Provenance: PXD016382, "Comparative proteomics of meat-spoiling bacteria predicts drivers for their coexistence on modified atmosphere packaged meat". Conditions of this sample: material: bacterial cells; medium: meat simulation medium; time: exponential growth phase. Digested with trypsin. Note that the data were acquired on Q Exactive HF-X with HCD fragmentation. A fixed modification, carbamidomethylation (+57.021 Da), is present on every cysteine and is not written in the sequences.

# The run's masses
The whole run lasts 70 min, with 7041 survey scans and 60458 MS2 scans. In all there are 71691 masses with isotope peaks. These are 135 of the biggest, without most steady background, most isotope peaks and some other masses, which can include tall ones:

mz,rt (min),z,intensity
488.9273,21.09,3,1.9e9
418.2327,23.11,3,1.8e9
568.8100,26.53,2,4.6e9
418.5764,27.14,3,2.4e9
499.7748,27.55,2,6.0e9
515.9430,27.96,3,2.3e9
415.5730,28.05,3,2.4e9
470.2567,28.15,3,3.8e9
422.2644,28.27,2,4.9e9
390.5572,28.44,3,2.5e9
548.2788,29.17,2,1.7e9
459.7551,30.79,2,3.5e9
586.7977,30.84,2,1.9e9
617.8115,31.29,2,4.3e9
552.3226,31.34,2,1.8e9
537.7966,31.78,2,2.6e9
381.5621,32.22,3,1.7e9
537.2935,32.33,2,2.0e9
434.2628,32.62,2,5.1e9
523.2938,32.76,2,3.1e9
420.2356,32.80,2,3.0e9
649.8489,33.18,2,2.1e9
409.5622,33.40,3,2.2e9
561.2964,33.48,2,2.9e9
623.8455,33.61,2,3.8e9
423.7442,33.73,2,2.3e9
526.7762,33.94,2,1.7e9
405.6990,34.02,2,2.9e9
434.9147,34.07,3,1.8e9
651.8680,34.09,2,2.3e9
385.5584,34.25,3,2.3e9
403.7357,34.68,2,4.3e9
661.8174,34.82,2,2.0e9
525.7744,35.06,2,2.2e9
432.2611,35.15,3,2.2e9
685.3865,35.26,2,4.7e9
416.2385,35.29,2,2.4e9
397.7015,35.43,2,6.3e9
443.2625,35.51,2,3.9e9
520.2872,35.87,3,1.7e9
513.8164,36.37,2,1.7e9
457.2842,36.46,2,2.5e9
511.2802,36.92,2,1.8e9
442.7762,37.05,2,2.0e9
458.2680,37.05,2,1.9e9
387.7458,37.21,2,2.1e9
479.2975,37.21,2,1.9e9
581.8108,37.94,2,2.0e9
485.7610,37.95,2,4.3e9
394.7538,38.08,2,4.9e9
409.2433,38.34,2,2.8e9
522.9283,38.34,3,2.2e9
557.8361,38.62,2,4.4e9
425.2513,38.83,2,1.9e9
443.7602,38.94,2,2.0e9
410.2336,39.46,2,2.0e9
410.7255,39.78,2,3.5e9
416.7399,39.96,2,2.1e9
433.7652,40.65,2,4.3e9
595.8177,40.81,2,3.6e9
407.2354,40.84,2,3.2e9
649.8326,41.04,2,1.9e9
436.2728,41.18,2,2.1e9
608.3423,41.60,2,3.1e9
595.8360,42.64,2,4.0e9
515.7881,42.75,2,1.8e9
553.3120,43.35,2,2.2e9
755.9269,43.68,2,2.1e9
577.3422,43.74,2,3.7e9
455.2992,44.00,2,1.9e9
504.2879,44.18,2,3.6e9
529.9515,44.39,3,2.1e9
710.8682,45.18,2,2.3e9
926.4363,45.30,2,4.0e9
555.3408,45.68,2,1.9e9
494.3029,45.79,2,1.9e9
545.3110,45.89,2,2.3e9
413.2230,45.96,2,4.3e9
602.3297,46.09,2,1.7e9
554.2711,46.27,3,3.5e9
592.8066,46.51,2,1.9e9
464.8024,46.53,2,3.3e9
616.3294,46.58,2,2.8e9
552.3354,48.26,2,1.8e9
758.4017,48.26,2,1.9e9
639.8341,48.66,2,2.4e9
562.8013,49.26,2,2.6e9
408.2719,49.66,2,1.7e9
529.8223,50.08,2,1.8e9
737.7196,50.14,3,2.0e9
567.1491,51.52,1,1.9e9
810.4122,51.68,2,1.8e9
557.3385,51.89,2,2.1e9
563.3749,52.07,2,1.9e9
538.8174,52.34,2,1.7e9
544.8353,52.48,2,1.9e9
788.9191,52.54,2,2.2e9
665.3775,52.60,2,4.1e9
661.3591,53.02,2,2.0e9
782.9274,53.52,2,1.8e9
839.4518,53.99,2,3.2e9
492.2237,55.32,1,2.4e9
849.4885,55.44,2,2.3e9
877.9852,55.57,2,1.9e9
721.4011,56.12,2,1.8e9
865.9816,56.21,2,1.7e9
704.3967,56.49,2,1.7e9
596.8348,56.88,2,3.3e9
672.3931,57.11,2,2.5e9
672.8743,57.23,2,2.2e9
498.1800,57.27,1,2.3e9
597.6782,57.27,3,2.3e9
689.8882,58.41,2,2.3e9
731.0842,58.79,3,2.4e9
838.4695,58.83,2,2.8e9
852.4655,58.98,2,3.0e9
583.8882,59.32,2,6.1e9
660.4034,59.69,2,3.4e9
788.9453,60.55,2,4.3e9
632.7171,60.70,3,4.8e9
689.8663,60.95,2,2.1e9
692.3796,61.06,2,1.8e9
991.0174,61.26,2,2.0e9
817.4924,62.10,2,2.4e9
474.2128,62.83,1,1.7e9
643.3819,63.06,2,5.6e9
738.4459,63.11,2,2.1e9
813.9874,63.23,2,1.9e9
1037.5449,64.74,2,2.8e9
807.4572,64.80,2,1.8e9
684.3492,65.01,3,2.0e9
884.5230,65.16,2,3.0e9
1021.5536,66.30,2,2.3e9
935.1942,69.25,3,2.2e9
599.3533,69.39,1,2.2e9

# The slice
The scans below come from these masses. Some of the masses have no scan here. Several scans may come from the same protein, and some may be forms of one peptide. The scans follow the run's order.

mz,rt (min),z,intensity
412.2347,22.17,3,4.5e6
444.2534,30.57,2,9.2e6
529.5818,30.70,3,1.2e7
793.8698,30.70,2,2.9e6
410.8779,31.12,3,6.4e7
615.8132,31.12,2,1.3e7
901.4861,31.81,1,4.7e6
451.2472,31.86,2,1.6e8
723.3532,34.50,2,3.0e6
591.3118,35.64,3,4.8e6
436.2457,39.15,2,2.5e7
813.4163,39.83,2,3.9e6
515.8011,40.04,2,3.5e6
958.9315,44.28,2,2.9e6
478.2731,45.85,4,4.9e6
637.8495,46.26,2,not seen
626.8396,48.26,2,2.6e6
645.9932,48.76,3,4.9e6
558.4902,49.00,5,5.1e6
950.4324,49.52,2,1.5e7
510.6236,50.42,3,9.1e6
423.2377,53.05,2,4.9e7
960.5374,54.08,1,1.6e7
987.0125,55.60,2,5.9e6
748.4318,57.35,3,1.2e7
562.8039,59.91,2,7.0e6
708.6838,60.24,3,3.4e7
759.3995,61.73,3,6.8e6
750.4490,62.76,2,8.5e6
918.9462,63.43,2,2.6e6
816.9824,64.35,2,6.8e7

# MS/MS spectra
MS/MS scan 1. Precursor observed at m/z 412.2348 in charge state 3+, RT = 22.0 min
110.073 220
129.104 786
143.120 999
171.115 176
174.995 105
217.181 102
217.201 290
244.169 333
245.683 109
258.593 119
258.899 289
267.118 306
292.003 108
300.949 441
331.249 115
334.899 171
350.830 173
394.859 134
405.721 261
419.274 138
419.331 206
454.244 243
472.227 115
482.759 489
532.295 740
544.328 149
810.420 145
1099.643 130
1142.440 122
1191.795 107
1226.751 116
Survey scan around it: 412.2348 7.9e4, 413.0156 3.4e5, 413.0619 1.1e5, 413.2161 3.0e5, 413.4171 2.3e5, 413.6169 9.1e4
Peak annotations: 544.328 [y5], 810.420 [y7], 405.721 [y7++], 454.244 [y8++], 482.759 [y9++], 532.295 [y10++], 171.115 [b2], 143.120 [a2], 110.073 [imm. H]
Candidate sequences:
1. GIVGPHEGSKPR isolated at M+1: 90%

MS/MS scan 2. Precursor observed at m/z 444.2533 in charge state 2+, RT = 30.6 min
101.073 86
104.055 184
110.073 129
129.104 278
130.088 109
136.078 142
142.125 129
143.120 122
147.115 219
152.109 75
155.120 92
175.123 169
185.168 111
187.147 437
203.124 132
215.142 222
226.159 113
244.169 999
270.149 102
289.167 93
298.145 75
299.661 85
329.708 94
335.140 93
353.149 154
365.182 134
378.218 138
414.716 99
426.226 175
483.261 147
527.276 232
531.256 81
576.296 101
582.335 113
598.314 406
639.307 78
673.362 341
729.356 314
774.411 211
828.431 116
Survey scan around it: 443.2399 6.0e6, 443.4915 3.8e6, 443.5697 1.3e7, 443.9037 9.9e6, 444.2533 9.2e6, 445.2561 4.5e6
Peak annotations: 147.115 [y1], 244.169 [y2], 673.362 [y6], 774.411 [y7], 215.142 [b2], 129.104 [y1-H2O], 130.088 [y1-NH3], 226.159 [y2-H2O], 187.147 [a2]
Candidate sequences:
1. LTSNLDPK: 99%
Probable co-eluting peptide: QGTTIVMATHNR [z=3] - 175.123 [y1], 289.167 [y2], 426.226 [y3], 527.276 [y4], 598.314 [y5], 729.356 [y6], 828.431 [y7]

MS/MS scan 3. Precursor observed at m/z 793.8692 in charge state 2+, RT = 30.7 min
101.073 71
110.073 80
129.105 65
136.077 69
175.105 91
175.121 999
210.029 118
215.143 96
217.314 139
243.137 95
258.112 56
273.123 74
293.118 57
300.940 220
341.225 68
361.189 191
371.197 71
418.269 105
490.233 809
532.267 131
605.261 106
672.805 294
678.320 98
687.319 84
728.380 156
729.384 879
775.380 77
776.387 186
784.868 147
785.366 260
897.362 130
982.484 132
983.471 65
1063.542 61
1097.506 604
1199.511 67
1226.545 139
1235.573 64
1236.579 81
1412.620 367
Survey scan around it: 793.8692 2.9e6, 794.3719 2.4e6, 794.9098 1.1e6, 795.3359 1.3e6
Peak annotations: 175.121 [y1], 361.189 [y3], 490.233 [y4], 605.261 [y5], 897.362 [y7], 672.805 [y10++], 243.137 [b2], 371.197 [b3], 982.484 [b7], 1097.506 [b8], 1226.545 [b9], 1412.620 [b11], 273.123 [y2-NH3], 1199.511 [y9-NH3], 215.143 [a2], 784.868 [p-H2O++], 258.112 [int(EQ)], 293.118 [int(YE)], 101.073 [imm. Q], 136.077 [imm. Y], 785.366 [p-H2O++ 13C]
Candidate sequences:
1. IEQYRYEDEADR: 99%

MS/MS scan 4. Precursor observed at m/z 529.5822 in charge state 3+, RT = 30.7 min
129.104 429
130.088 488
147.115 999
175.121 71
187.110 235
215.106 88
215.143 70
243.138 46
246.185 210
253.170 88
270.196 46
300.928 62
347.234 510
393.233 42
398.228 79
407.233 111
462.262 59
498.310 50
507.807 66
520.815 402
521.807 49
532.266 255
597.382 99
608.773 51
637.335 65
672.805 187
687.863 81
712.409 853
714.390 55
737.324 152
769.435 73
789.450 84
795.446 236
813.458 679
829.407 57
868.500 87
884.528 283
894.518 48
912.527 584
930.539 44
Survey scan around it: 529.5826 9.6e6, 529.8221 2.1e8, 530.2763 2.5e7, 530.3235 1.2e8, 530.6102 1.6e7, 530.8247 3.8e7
Same neutral mass as scan 3, at another charge and at about the same time. Shared peaks include scan 3's b2, y1 and y10++.
Peak annotations: 175.121 [y1], 608.773 [y9++], 672.805 [y10++], 737.324 [y11++], 243.138 [b2], 215.143 [a2]
Candidate sequences:
1. IEQYRYEDEADR: 90%

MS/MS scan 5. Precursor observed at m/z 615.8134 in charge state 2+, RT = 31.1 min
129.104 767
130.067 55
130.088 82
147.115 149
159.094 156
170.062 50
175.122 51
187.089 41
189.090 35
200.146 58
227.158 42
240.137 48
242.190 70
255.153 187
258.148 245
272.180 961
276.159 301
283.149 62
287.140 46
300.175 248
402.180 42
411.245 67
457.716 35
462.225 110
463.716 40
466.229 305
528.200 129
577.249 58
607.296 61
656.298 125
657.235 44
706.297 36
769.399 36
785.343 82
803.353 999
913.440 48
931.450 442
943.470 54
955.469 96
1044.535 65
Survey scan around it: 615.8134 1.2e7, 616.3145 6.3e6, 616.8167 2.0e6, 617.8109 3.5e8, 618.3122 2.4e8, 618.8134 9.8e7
Peak annotations: 147.115 [y1], 276.159 [y2], 462.225 [y4], 577.249 [y5], 706.297 [y6], 803.353 [y7], 402.180 [y7++], 931.450 [y8], 466.229 [y8++], 1044.535 [y9], 300.175 [b2], 769.399 [b6], 955.469 [b8], 129.104 [y1-H2O], 130.088 [y1-NH3], 258.148 [y2-H2O], 785.343 [y7-H2O], 913.440 [y8-H2O], 457.716 [y8-NH3++], 411.245 [b3-NH3], 272.180 [a2], 607.296 [p-NH3++], 242.190 [int(IK)], 528.200 [int(PEDAD)], 159.094 [imm. W]
Candidate sequences:
1. WIKPEDADEK: 99%

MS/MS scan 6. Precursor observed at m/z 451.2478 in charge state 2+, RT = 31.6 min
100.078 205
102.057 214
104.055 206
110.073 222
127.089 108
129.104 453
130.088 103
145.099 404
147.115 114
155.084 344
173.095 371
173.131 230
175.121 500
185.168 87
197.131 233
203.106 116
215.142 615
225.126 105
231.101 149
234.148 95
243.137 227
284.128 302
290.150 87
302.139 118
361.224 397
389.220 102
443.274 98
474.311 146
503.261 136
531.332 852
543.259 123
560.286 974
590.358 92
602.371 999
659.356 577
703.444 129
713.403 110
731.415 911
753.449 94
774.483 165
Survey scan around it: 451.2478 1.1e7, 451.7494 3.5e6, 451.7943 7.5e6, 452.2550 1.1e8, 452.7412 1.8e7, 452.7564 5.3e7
Peak annotations: 175.121 [y1], 290.150 [y2], 389.220 [y3], 503.261 [y4], 560.286 [y5], 659.356 [y6], 243.137 [b2], 543.259 [y5-NH3], 225.126 [b2-H2O], 102.057 [a1], 215.142 [a2]
Candidate sequences:
1. ELVGNVDR: 99%

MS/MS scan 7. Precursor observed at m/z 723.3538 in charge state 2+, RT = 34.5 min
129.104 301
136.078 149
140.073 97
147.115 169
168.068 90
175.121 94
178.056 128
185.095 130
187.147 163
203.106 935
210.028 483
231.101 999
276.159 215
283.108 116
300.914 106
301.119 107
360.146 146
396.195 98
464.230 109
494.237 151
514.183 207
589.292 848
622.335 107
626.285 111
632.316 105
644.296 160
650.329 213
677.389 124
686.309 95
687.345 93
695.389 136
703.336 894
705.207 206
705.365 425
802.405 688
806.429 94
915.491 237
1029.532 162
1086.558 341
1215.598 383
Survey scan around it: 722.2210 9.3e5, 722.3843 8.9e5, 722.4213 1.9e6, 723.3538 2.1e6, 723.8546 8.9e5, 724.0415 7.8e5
Peak annotations: 147.115 [y1], 276.159 [y2], 589.292 [y5], 703.336 [y6], 802.405 [y7], 915.491 [y8], 1029.532 [y9], 1086.558 [y10], 1215.598 [y11], 231.101 [b2], 360.146 [b3], 644.296 [b6], 129.104 [y1-H2O], 686.309 [y6-NH3], 514.183 [b5-NH3], 626.285 [b6-H2O], 203.106 [a2], 283.108 [int(EGN-H2O)], 301.119 [int(EGN)]
Candidate sequences:
1. TEEGNLVNPTDEK: 99%

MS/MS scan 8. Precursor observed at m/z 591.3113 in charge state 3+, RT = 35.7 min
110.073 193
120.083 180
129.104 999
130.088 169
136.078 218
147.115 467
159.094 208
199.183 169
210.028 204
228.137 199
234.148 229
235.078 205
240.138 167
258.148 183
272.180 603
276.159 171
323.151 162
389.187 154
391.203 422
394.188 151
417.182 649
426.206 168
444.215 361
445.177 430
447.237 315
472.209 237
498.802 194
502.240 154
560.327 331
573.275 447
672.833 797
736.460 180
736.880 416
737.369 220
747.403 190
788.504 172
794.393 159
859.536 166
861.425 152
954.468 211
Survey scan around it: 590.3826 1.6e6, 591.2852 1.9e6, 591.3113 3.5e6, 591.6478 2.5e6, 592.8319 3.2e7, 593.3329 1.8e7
Peak annotations: 447.237 [y4], 672.833 [y12++], 736.880 [y13++], 272.180 [a2], 159.094 [imm. W]
Candidate sequences:
1. WIKPEDADEKLASNR: 60%
2. another sequence or form: 40%

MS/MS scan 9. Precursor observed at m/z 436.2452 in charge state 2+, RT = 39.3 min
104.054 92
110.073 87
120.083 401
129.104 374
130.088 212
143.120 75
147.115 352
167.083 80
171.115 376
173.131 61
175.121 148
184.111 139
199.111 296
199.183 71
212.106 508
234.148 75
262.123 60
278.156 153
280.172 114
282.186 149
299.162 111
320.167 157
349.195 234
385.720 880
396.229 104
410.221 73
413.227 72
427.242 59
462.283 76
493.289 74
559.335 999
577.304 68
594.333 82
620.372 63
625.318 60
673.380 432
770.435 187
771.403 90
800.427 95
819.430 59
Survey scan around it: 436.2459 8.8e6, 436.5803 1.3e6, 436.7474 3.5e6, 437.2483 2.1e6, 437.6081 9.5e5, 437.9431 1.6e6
Peak annotations: 147.115 [y1], 278.156 [y2], 349.195 [y3], 462.283 [y4], 559.335 [y5], 280.172 [y5++], 673.380 [y6], 770.435 [y7], 385.720 [y7++], 199.111 [b2], 594.333 [b6], 129.104 [y1-H2O], 130.088 [y1-NH3], 577.304 [b6-NH3], 171.115 [a2], 427.242 [p-H2O++], 184.111 [int(PN-CO)], 212.106 [int(PN)], 282.186 [int(PLA)], 396.229 [int(NPLA)], 413.227 [int(PLAM)], 104.054 [imm. M]
Candidate sequences:
1. TPNPLAMK: 99%

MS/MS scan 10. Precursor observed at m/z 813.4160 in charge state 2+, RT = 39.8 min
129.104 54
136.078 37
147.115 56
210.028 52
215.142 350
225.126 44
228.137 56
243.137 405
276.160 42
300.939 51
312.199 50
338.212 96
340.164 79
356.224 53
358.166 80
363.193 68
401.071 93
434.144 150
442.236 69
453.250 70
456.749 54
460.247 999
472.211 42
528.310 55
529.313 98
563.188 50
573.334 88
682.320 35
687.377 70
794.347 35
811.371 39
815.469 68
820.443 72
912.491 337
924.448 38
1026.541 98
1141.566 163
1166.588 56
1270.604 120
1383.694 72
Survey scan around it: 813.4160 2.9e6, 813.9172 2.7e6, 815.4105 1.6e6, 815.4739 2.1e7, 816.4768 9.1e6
Peak annotations: 147.115 [y1], 276.160 [y2], 363.193 [y3], 460.247 [y4], 573.334 [y5], 687.377 [y6], 912.491 [y8], 456.749 [y8++], 1026.541 [y9], 1141.566 [y10], 1270.604 [y11], 1383.694 [y12], 243.137 [b2], 356.224 [b3], 1166.588 [b10], 129.104 [y1-H2O], 442.236 [y4-H2O], 225.126 [b2-H2O], 338.212 [b3-H2O], 215.142 [a2], 228.137 [int(NI)], 340.164 [int(NPQ)], 358.166 [int(LED)], 453.250 [int(PQNI)], 472.211 [int(LEDN)]
Candidate sequences:
1. EILEDNPQNIPSEK: 99%

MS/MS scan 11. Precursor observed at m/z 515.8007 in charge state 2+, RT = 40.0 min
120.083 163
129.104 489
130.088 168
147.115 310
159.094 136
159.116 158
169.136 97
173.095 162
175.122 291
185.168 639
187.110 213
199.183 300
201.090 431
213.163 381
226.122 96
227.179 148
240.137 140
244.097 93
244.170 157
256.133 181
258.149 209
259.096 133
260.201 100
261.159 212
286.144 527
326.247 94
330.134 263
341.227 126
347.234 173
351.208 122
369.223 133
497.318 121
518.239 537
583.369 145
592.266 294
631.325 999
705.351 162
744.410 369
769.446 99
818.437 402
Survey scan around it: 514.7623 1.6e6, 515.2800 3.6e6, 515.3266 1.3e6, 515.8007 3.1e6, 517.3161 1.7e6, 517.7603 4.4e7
Peak annotations: 147.115 [y1], 261.159 [y2], 592.266 [y5], 705.351 [y6], 818.437 [y7], 213.163 [b2], 326.247 [b3], 129.104 [y1-H2O], 130.088 [y1-NH3], 185.168 [a2]
Candidate sequences:
1. VILISEDNK: 99%
Probable co-eluting peptide: GDLLLNNDR [z=2] - 175.122 [y1], 286.144 [b3], 518.239 [y4], 631.325 [y5], 744.410 [y6]

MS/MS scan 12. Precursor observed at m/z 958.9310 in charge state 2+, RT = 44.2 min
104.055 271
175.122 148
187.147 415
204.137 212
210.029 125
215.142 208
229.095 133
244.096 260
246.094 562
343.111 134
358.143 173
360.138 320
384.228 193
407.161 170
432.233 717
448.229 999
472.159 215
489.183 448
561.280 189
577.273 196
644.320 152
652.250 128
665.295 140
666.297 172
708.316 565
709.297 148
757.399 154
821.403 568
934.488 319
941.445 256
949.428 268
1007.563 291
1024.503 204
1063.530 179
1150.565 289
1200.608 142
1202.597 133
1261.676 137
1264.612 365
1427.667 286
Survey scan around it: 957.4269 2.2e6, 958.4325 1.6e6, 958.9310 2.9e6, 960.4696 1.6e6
Peak annotations: 204.137 [y2], 448.229 [y4], 577.273 [y5], 708.316 [y6], 821.403 [y7], 934.488 [y8], 1063.530 [y9], 1150.565 [y10], 1264.612 [y11], 1427.667 [y12], 246.094 [b2], 360.138 [b3], 489.183 [b4], 652.250 [b5], 384.228 [y4-CH4SO], 644.320 [y6-CH4SO], 757.399 [y7-CH4SO], 1200.608 [y11-CH4SO], 343.111 [b3-NH3], 472.159 [b4-NH3], 949.428 [p-H2O++], 229.095 [int(NN)], 244.096 [int(NE)], 358.143 [int(NNE)], 407.161 [int(NEY)], 104.055 [imm. M]
Candidate sequences:
1. MNNEYNSEIIMEPM(+15.99)GK isolated at M+1: 65%
2. MNNEYNSEIIM(+15.99)EPMGK isolated at M+1: 30%

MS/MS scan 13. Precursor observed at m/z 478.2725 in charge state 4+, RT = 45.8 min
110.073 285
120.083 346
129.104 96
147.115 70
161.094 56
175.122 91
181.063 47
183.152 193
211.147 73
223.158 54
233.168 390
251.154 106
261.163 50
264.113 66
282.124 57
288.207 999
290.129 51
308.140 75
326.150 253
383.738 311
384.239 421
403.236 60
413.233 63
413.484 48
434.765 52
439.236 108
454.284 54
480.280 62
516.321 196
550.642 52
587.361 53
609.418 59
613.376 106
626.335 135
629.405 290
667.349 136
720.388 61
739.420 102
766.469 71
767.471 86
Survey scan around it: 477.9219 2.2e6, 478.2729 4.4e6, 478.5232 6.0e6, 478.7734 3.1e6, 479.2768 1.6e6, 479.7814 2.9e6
Peak annotations: 147.115 [y1], 454.284 [y4], 626.335 [y6], 739.420 [y7], 720.388 [y13++], 550.642 [y15+++], 413.233 [y15++++], 261.163 [b2], 129.104 [y1-H2O], 233.168 [a2], 110.073 [imm. H], 120.083 [imm. F], 413.484 [y15++++ 13C]
Candidate sequences:
1. FIPLTDKNELLGDHAVK: 90%

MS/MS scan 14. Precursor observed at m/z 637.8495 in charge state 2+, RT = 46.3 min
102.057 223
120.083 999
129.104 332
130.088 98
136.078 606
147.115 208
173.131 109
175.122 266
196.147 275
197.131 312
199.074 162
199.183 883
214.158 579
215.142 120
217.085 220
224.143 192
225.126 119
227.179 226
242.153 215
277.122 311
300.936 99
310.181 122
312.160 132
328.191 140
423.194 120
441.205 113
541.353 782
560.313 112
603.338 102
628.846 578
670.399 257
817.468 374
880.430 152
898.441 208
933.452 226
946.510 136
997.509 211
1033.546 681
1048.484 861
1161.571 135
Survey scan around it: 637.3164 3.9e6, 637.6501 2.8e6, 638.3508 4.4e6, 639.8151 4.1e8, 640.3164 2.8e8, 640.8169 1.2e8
Peak annotations: 175.122 [y1], 541.353 [y5], 670.399 [y6], 817.468 [y7], 946.510 [y8], 1033.546 [y9], 242.153 [b2], 224.143 [b2-H2O], 225.126 [b2-NH3], 312.160 [b3-NH3], 441.205 [b4-NH3], 214.158 [a2], 628.846 [p-H2O++], 199.074 [int(SE-H2O)], 217.085 [int(SE)], 277.122 [int(EF)], 102.057 [imm. E], 120.083 [imm. F]
Candidate sequences:
1. QLSEFEPAVVR: 99%

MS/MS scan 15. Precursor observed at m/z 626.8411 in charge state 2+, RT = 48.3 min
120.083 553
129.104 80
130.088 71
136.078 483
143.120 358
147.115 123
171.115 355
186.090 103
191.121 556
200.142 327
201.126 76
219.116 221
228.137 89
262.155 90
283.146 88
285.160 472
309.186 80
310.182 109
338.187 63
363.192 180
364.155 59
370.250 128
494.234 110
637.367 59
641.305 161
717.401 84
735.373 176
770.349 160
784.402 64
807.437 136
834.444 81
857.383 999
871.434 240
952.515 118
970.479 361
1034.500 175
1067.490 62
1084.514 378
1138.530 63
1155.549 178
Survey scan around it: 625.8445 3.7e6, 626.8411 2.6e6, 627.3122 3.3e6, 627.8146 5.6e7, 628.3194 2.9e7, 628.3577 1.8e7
Peak annotations: 262.155 [y2], 735.373 [y7], 834.444 [y8], 201.126 [b2], 120.083 [imm. F]
Candidate sequences:
1. ISFAVSSAIDSR: 90%

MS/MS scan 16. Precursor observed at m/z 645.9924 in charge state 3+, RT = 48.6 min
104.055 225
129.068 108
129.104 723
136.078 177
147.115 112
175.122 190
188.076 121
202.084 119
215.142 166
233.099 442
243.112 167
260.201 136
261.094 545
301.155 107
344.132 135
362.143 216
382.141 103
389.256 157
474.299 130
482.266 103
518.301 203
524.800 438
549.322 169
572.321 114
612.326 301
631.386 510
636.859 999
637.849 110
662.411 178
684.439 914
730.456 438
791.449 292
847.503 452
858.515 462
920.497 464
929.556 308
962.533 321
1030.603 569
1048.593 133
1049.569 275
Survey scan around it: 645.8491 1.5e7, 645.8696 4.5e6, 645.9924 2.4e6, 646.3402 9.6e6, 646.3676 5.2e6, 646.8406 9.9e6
Peak annotations: 175.122 [y1], 572.321 [y5], 612.326 [y11++], 136.078 [imm. Y]
Candidate sequences:
1. YSFDTVPVGNFHPNSVR: 60%
2. another sequence or form: 40%

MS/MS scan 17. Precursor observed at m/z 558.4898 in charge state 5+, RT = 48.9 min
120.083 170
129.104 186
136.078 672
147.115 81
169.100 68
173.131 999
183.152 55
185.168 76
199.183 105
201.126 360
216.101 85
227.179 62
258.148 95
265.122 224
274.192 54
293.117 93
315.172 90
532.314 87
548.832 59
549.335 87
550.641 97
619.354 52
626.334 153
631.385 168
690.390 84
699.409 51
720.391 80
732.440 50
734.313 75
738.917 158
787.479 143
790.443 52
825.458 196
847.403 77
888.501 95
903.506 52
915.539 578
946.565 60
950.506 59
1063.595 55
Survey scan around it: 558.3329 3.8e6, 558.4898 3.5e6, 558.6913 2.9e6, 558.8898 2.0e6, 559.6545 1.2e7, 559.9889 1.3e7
Compared with scan 13, the neutral mass is about 878.35 Da heavier. Shared peaks include scan 13's y1, y6, y13++ and y15+++.
Peak annotations: 147.115 [y1], 626.334 [y6], 720.391 [y13++], 825.458 [y15++], 550.641 [y15+++], 293.117 [b2], 129.104 [y1-H2O], 265.122 [a2], 120.083 [imm. F], 136.078 [imm. Y]
Candidate sequences:
1. YEDEADRFIPLTDKNELLGDHAVK: 90%

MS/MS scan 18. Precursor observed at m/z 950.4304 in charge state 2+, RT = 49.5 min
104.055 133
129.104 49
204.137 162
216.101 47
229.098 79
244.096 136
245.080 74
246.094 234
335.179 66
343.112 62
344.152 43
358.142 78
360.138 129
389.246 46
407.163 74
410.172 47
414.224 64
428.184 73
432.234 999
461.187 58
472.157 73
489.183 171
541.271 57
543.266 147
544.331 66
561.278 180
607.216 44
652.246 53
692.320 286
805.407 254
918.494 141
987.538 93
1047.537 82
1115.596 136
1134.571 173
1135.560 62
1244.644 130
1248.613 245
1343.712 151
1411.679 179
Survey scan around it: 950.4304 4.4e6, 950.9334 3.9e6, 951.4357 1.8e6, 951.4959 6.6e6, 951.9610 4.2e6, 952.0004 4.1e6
Peak annotations: 204.137 [y2], 335.179 [y3], 432.234 [y4], 561.278 [y5], 692.320 [y6], 805.407 [y7], 918.494 [y8], 1047.537 [y9], 1134.571 [y10], 1248.613 [y11], 1411.679 [y12], 246.094 [b2], 360.138 [b3], 489.183 [b4], 652.246 [b5], 129.104 [y1-H2O], 414.224 [y4-H2O], 543.266 [y5-H2O], 343.112 [b3-NH3], 472.157 [b4-NH3], 461.187 [a4], 216.101 [int(NE-CO)], 229.098 [int(NN)], 244.096 [int(NE)], 358.142 [int(NNE)], 407.163 [int(NEY)], 104.055 [imm. M]
Candidate sequences:
1. MNNEYNSEIIMEPMGK: 99%

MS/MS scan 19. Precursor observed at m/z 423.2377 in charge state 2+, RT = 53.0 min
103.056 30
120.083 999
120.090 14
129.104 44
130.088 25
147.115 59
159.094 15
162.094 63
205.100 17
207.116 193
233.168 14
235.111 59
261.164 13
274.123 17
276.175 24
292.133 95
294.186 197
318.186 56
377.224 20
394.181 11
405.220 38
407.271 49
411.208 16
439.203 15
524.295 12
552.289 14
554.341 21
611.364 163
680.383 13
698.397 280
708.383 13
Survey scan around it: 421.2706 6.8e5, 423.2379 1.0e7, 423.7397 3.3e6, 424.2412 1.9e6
Peak annotations: 147.115 [y1], 294.186 [y2], 407.271 [y3], 554.341 [y4], 611.364 [y5], 698.397 [y6], 235.111 [b2], 292.133 [b3], 439.203 [b4], 552.289 [b5], 129.104 [y1-H2O], 130.088 [y1-NH3], 276.175 [y2-H2O], 680.383 [y6-H2O], 274.123 [b3-H2O], 207.116 [a2], 411.208 [a4], 524.295 [a5], 205.100 [int(GF)], 233.168 [int(FI-CO)], 261.164 [int(FI)], 318.186 [int(GFI)], 405.220 [int(SGFI)], 120.083 [imm. F]
Candidate sequences:
1. FSGFIFK: 99%

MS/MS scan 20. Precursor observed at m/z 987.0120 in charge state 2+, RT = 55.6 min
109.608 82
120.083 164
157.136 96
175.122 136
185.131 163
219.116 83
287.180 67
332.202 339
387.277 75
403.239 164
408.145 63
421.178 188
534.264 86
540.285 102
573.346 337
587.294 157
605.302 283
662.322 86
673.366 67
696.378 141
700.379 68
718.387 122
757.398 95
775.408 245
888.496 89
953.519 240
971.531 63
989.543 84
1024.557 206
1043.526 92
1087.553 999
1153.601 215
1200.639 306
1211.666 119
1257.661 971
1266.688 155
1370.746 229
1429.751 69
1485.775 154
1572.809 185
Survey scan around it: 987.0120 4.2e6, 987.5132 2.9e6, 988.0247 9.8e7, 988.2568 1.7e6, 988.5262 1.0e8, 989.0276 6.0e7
Peak annotations: 175.122 [y1], 540.285 [y4], 696.378 [y6], 953.519 [y9], 1024.557 [y10], 1153.601 [y11], 1266.688 [y12], 1429.751 [y13]
Candidate sequences:
1. LSVDEYLEAGTVGVTYTR: 90%

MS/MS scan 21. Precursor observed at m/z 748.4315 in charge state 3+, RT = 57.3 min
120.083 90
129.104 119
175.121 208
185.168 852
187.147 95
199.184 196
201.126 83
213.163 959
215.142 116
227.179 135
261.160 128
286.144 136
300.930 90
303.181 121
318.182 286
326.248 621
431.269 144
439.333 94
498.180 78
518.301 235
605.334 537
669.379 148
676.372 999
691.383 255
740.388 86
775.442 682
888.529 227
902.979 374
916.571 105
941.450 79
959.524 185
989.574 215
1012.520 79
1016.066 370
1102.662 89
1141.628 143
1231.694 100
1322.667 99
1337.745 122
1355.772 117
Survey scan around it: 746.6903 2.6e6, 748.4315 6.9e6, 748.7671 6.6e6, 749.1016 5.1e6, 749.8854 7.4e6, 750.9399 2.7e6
Peak annotations: 261.160 [y3], 318.182 [y4], 431.269 [y5], 518.301 [y6], 605.334 [y7], 676.372 [y8], 775.442 [y9], 888.529 [y10], 989.574 [y11], 1102.662 [y12], 902.979 [y18++], 959.524 [y19++], 1016.066 [y20++], 213.163 [b2], 326.248 [b3], 439.333 [b4], 1141.628 [b10], 1355.772 [b12], 129.104 [y1-H2O], 1337.745 [b12-H2O], 669.379 [b12-H2O++], 185.168 [a2], 187.147 [int(LT-CO)], 199.184 [int(IL-CO)], 201.126 [int(IS)], 215.142 [int(LT)], 227.179 [int(IL)]
Candidate sequences:
1. VILISEDNKELTLVASSLGGGK: 99%

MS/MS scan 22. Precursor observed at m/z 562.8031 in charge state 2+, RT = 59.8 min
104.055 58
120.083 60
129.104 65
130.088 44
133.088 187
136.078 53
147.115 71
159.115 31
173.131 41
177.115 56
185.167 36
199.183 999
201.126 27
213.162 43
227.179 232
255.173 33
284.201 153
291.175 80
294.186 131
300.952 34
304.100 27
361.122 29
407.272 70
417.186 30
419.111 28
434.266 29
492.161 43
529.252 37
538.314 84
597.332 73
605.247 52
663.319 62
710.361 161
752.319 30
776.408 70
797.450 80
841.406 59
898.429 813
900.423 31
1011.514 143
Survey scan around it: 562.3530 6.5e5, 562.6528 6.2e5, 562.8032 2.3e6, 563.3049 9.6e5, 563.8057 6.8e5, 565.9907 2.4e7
Peak annotations: 147.115 [y1], 294.186 [y2], 407.272 [y3], 538.314 [y4], 710.361 [y6], 841.406 [y7], 898.429 [y8], 1011.514 [y9], 227.179 [b2], 284.201 [b3], 129.104 [y1-H2O], 130.088 [y1-NH3], 199.183 [a2], 304.100 [int(MGD)], 361.122 [int(GMGD)], 417.186 [int(GDML)], 104.055 [imm. M], 120.083 [imm. F]
Candidate sequences:
1. LLGMGDMLFK: 99%

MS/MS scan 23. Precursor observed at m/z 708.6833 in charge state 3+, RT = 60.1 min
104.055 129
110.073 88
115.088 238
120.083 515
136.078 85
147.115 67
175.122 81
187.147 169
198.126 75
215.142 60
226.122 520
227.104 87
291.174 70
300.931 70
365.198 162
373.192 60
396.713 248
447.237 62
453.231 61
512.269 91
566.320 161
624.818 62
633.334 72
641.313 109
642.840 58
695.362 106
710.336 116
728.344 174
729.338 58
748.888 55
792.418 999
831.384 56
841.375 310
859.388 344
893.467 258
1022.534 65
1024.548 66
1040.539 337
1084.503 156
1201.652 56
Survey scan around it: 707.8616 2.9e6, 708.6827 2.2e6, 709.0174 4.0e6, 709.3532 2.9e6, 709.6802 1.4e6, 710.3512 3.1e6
Peak annotations: 175.122 [y1], 453.231 [y3], 566.320 [y4], 695.362 [y5], 792.418 [y6], 396.713 [y6++], 893.467 [y7], 447.237 [y7++], 1040.539 [y8], 633.334 [y10++], 365.198 [b3], 512.269 [b4], 641.313 [b5], 728.344 [b6], 859.388 [b7], 1084.503 [b9], 1022.534 [y8-H2O], 624.818 [y10-NH3++], 710.336 [b6-H2O], 841.375 [b7-H2O], 198.126 [int(PQ-CO)], 226.122 [int(PQ)], 227.104 [int(PE)], 373.192 [int(PQF)], 104.055 [imm. M], 110.073 [imm. H], 120.083 [imm. F]
Candidate sequences:
1. NLHFESMPQFTPELFMR: 99%

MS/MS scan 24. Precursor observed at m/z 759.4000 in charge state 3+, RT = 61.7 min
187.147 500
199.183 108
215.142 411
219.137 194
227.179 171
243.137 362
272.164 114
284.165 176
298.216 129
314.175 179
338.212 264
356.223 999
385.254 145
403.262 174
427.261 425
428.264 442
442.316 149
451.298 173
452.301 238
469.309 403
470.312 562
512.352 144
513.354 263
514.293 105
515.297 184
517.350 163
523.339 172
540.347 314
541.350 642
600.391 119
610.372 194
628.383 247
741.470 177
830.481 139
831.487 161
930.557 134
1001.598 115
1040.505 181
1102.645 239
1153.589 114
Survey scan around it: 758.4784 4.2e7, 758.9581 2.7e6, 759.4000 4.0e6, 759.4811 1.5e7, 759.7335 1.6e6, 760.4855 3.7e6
Peak annotations: 1040.505 [y8], 1153.589 [y9], 215.142 [b2], 187.147 [a2]
Candidate sequences:
1. TILFVDGYNVIGNWEHLER isolated at M+1: 50%
2. another sequence or form: 50%

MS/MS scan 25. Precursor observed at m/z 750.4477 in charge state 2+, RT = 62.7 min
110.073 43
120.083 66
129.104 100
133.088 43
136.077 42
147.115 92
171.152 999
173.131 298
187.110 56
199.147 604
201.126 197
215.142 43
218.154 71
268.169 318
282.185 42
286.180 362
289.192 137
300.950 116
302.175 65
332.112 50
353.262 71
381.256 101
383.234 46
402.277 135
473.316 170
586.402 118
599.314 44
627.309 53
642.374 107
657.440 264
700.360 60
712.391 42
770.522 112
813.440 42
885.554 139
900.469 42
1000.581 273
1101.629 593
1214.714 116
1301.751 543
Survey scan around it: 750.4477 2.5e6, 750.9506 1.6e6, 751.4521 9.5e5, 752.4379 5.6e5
Peak annotations: 147.115 [y1], 218.154 [y2], 289.192 [y3], 402.277 [y4], 473.316 [y5], 586.402 [y6], 657.440 [y7], 770.522 [y8], 885.554 [y9], 1000.581 [y10], 1101.629 [y11], 1214.714 [y12], 1301.751 [y13], 199.147 [b2], 286.180 [b3], 129.104 [y1-H2O], 201.126 [y2-NH3], 642.374 [y13-H2O++], 268.169 [b3-H2O], 381.256 [b4-H2O], 171.152 [a2], 187.110 [int(VS)], 215.142 [int(LT)], 302.175 [int(SLT)], 332.112 [int(TDD)]
Candidate sequences:
1. VVSLTDDIALALAAK: 99%

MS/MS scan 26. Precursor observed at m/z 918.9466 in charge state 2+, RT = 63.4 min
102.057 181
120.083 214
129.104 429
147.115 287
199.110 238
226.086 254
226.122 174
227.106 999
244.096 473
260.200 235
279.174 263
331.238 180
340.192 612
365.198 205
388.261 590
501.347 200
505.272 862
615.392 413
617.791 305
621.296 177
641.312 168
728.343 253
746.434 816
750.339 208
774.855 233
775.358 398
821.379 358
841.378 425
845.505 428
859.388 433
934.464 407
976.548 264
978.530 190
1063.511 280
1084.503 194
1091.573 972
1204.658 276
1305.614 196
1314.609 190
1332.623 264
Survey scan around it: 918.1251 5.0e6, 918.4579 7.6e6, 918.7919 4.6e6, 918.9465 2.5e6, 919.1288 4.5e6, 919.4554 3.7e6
Against scan 23, this peptide measures about 287.15 Da lighter. Recurring here: that scan's b3, b5, b6, b7 and b9. Moved by the same mass: that scan's y4 to 279.174 (y2 here), y6 to 505.272 (y4 here).
Peak annotations: 279.174 [y2], 505.272 [y4], 365.198 [b3], 641.312 [b5], 728.343 [b6], 859.388 [b7], 1084.503 [b9], 1332.623 [b11], 841.378 [b7-H2O], 1314.609 [b11-H2O], 340.192 [int(PEL)], 102.057 [imm. E], 120.083 [imm. F]
Candidate sequences:
1. NLHFESMPQFTPELF: 99%

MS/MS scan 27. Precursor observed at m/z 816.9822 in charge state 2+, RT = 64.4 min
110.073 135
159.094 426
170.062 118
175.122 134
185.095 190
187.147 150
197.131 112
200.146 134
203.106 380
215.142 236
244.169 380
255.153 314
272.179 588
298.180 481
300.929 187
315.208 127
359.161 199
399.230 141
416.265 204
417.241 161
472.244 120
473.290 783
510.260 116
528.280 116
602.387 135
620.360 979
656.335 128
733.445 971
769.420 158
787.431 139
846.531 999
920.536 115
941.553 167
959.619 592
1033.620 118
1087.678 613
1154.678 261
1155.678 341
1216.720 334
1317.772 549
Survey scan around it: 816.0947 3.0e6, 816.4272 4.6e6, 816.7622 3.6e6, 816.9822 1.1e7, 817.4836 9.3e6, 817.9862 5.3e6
Peak annotations: 175.122 [y1], 416.265 [y4], 473.290 [y5], 620.360 [y6], 733.445 [y7], 846.531 [y8], 959.619 [y9], 1087.678 [y10], 1216.720 [y11], 1317.772 [y12], 203.106 [b2], 417.241 [b4], 787.431 [b7], 185.095 [b2-H2O], 298.180 [b3-H2O], 399.230 [b4-H2O], 528.280 [b5-H2O], 656.335 [b6-H2O], 769.420 [b7-H2O], 187.147 [int(TI-CO)], 197.131 [int(TI-H2O)], 215.142 [int(TI)], 359.161 [int(TEQ)], 472.244 [int(ITEQ)]
Candidate sequences:
1. TTITEQLLLFGGAIR: 99%

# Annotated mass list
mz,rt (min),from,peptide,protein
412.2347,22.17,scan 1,GIVGPHEGSKPR isolated at M+1,Cell division protein FtsK (A0A291KJB9)
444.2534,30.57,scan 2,LTSNLDPK,Ribosome-dependent mRNA endonuclease (A0A1D2LCW6)
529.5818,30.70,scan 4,IEQYRYEDEADR,prfC
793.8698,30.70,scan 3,IEQYRYEDEADR,prfC
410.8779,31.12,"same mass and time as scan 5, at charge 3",WIKPEDADEK,prfC
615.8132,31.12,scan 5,WIKPEDADEK,prfC
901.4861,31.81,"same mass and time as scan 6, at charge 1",ELVGNVDR,prfC
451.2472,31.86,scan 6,ELVGNVDR,prfC
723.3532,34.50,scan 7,TEEGNLVNPTDEK,prfC
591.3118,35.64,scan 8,WIKPEDADEKLASNR (uncertain),"prfC, if the peptide is right"
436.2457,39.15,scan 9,TPNPLAMK,Putative N-terminal domain scaffold protein Nfu/NifU (A0A1D2LA25)
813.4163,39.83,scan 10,EILEDNPQNIPSEK,Cell division protein FtsK (A0A291KJB9)
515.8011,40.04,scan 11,VILISEDNK,sdaAB
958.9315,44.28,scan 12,MNNEYNSEIIMEPM(+15.99)GK isolated at M+1 (site uncertain),prfC
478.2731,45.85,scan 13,FIPLTDKNELLGDHAVK,prfC
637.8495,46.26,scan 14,QLSEFEPAVVR,sdaAB
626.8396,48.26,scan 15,ISFAVSSAIDSR,Cell division protein FtsK (A0A291KJB9)
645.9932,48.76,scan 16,YSFDTVPVGNFHPNSVR (uncertain),"sdaAB, if the peptide is right"
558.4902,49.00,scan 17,YEDEADRFIPLTDKNELLGDHAVK,prfC
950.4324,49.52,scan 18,MNNEYNSEIIMEPMGK,prfC
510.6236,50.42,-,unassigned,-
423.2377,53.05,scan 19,FSGFIFK,prfC
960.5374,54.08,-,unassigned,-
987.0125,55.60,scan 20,LSVDEYLEAGTVGVTYTR,Putative N-terminal domain scaffold protein Nfu/NifU (A0A1D2LA25)
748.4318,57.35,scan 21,VILISEDNKELTLVASSLGGGK,sdaAB
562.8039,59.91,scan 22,LLGMGDMLFK,Cell division protein FtsK (A0A291KJB9)
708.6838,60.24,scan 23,NLHFESMPQFTPELFMR,prfC
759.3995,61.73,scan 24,TILFVDGYNVIGNWEHLER isolated at M+1 (uncertain),"Ribosome-dependent mRNA endonuclease (A0A1D2LCW6), if the peptide is right"
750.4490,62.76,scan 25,VVSLTDDIALALAAK,Cell division protein FtsK (A0A291KJB9)
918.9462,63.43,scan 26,NLHFESMPQFTPELF,prfC
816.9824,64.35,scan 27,TTITEQLLLFGGAIR,prfC

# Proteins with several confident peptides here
- Scans 1, 10, 15, 22 and 25: 5 peptides of Cell division protein FtsK (CNY62_00040, A0A291KJB9). These scans cover residues 325-339, 369-382, 578-589, 600-609 and 705-716 of its 729 residues.
- Scans 3, 4, 5, 6, 7, 12, 13, 17, 18, 19, 23, 26 and 27: 11 peptides of Peptide chain release factor 3 (prfC, A0A1D2K1X5). These scans cover residues 26-40, 177-184, 189-217, 282-301, 384-400, 453-468 and 473-482 of its 524 residues. Scan 8 may belong here too.
- Scans 9 and 20: 2 peptides of Putative N-terminal domain scaffold protein Nfu/NifU (BTBSAS_140016, A0A1D2LA25). These scans cover residues 9-34 of its 85 residues.
- Scans 11, 14 and 21: 3 peptides of L-serine deaminase (sdaAB, A0A1D2LHS0). These scans cover residues 34-44 and 109-130 of its 223 residues. Scan 16 may belong here too.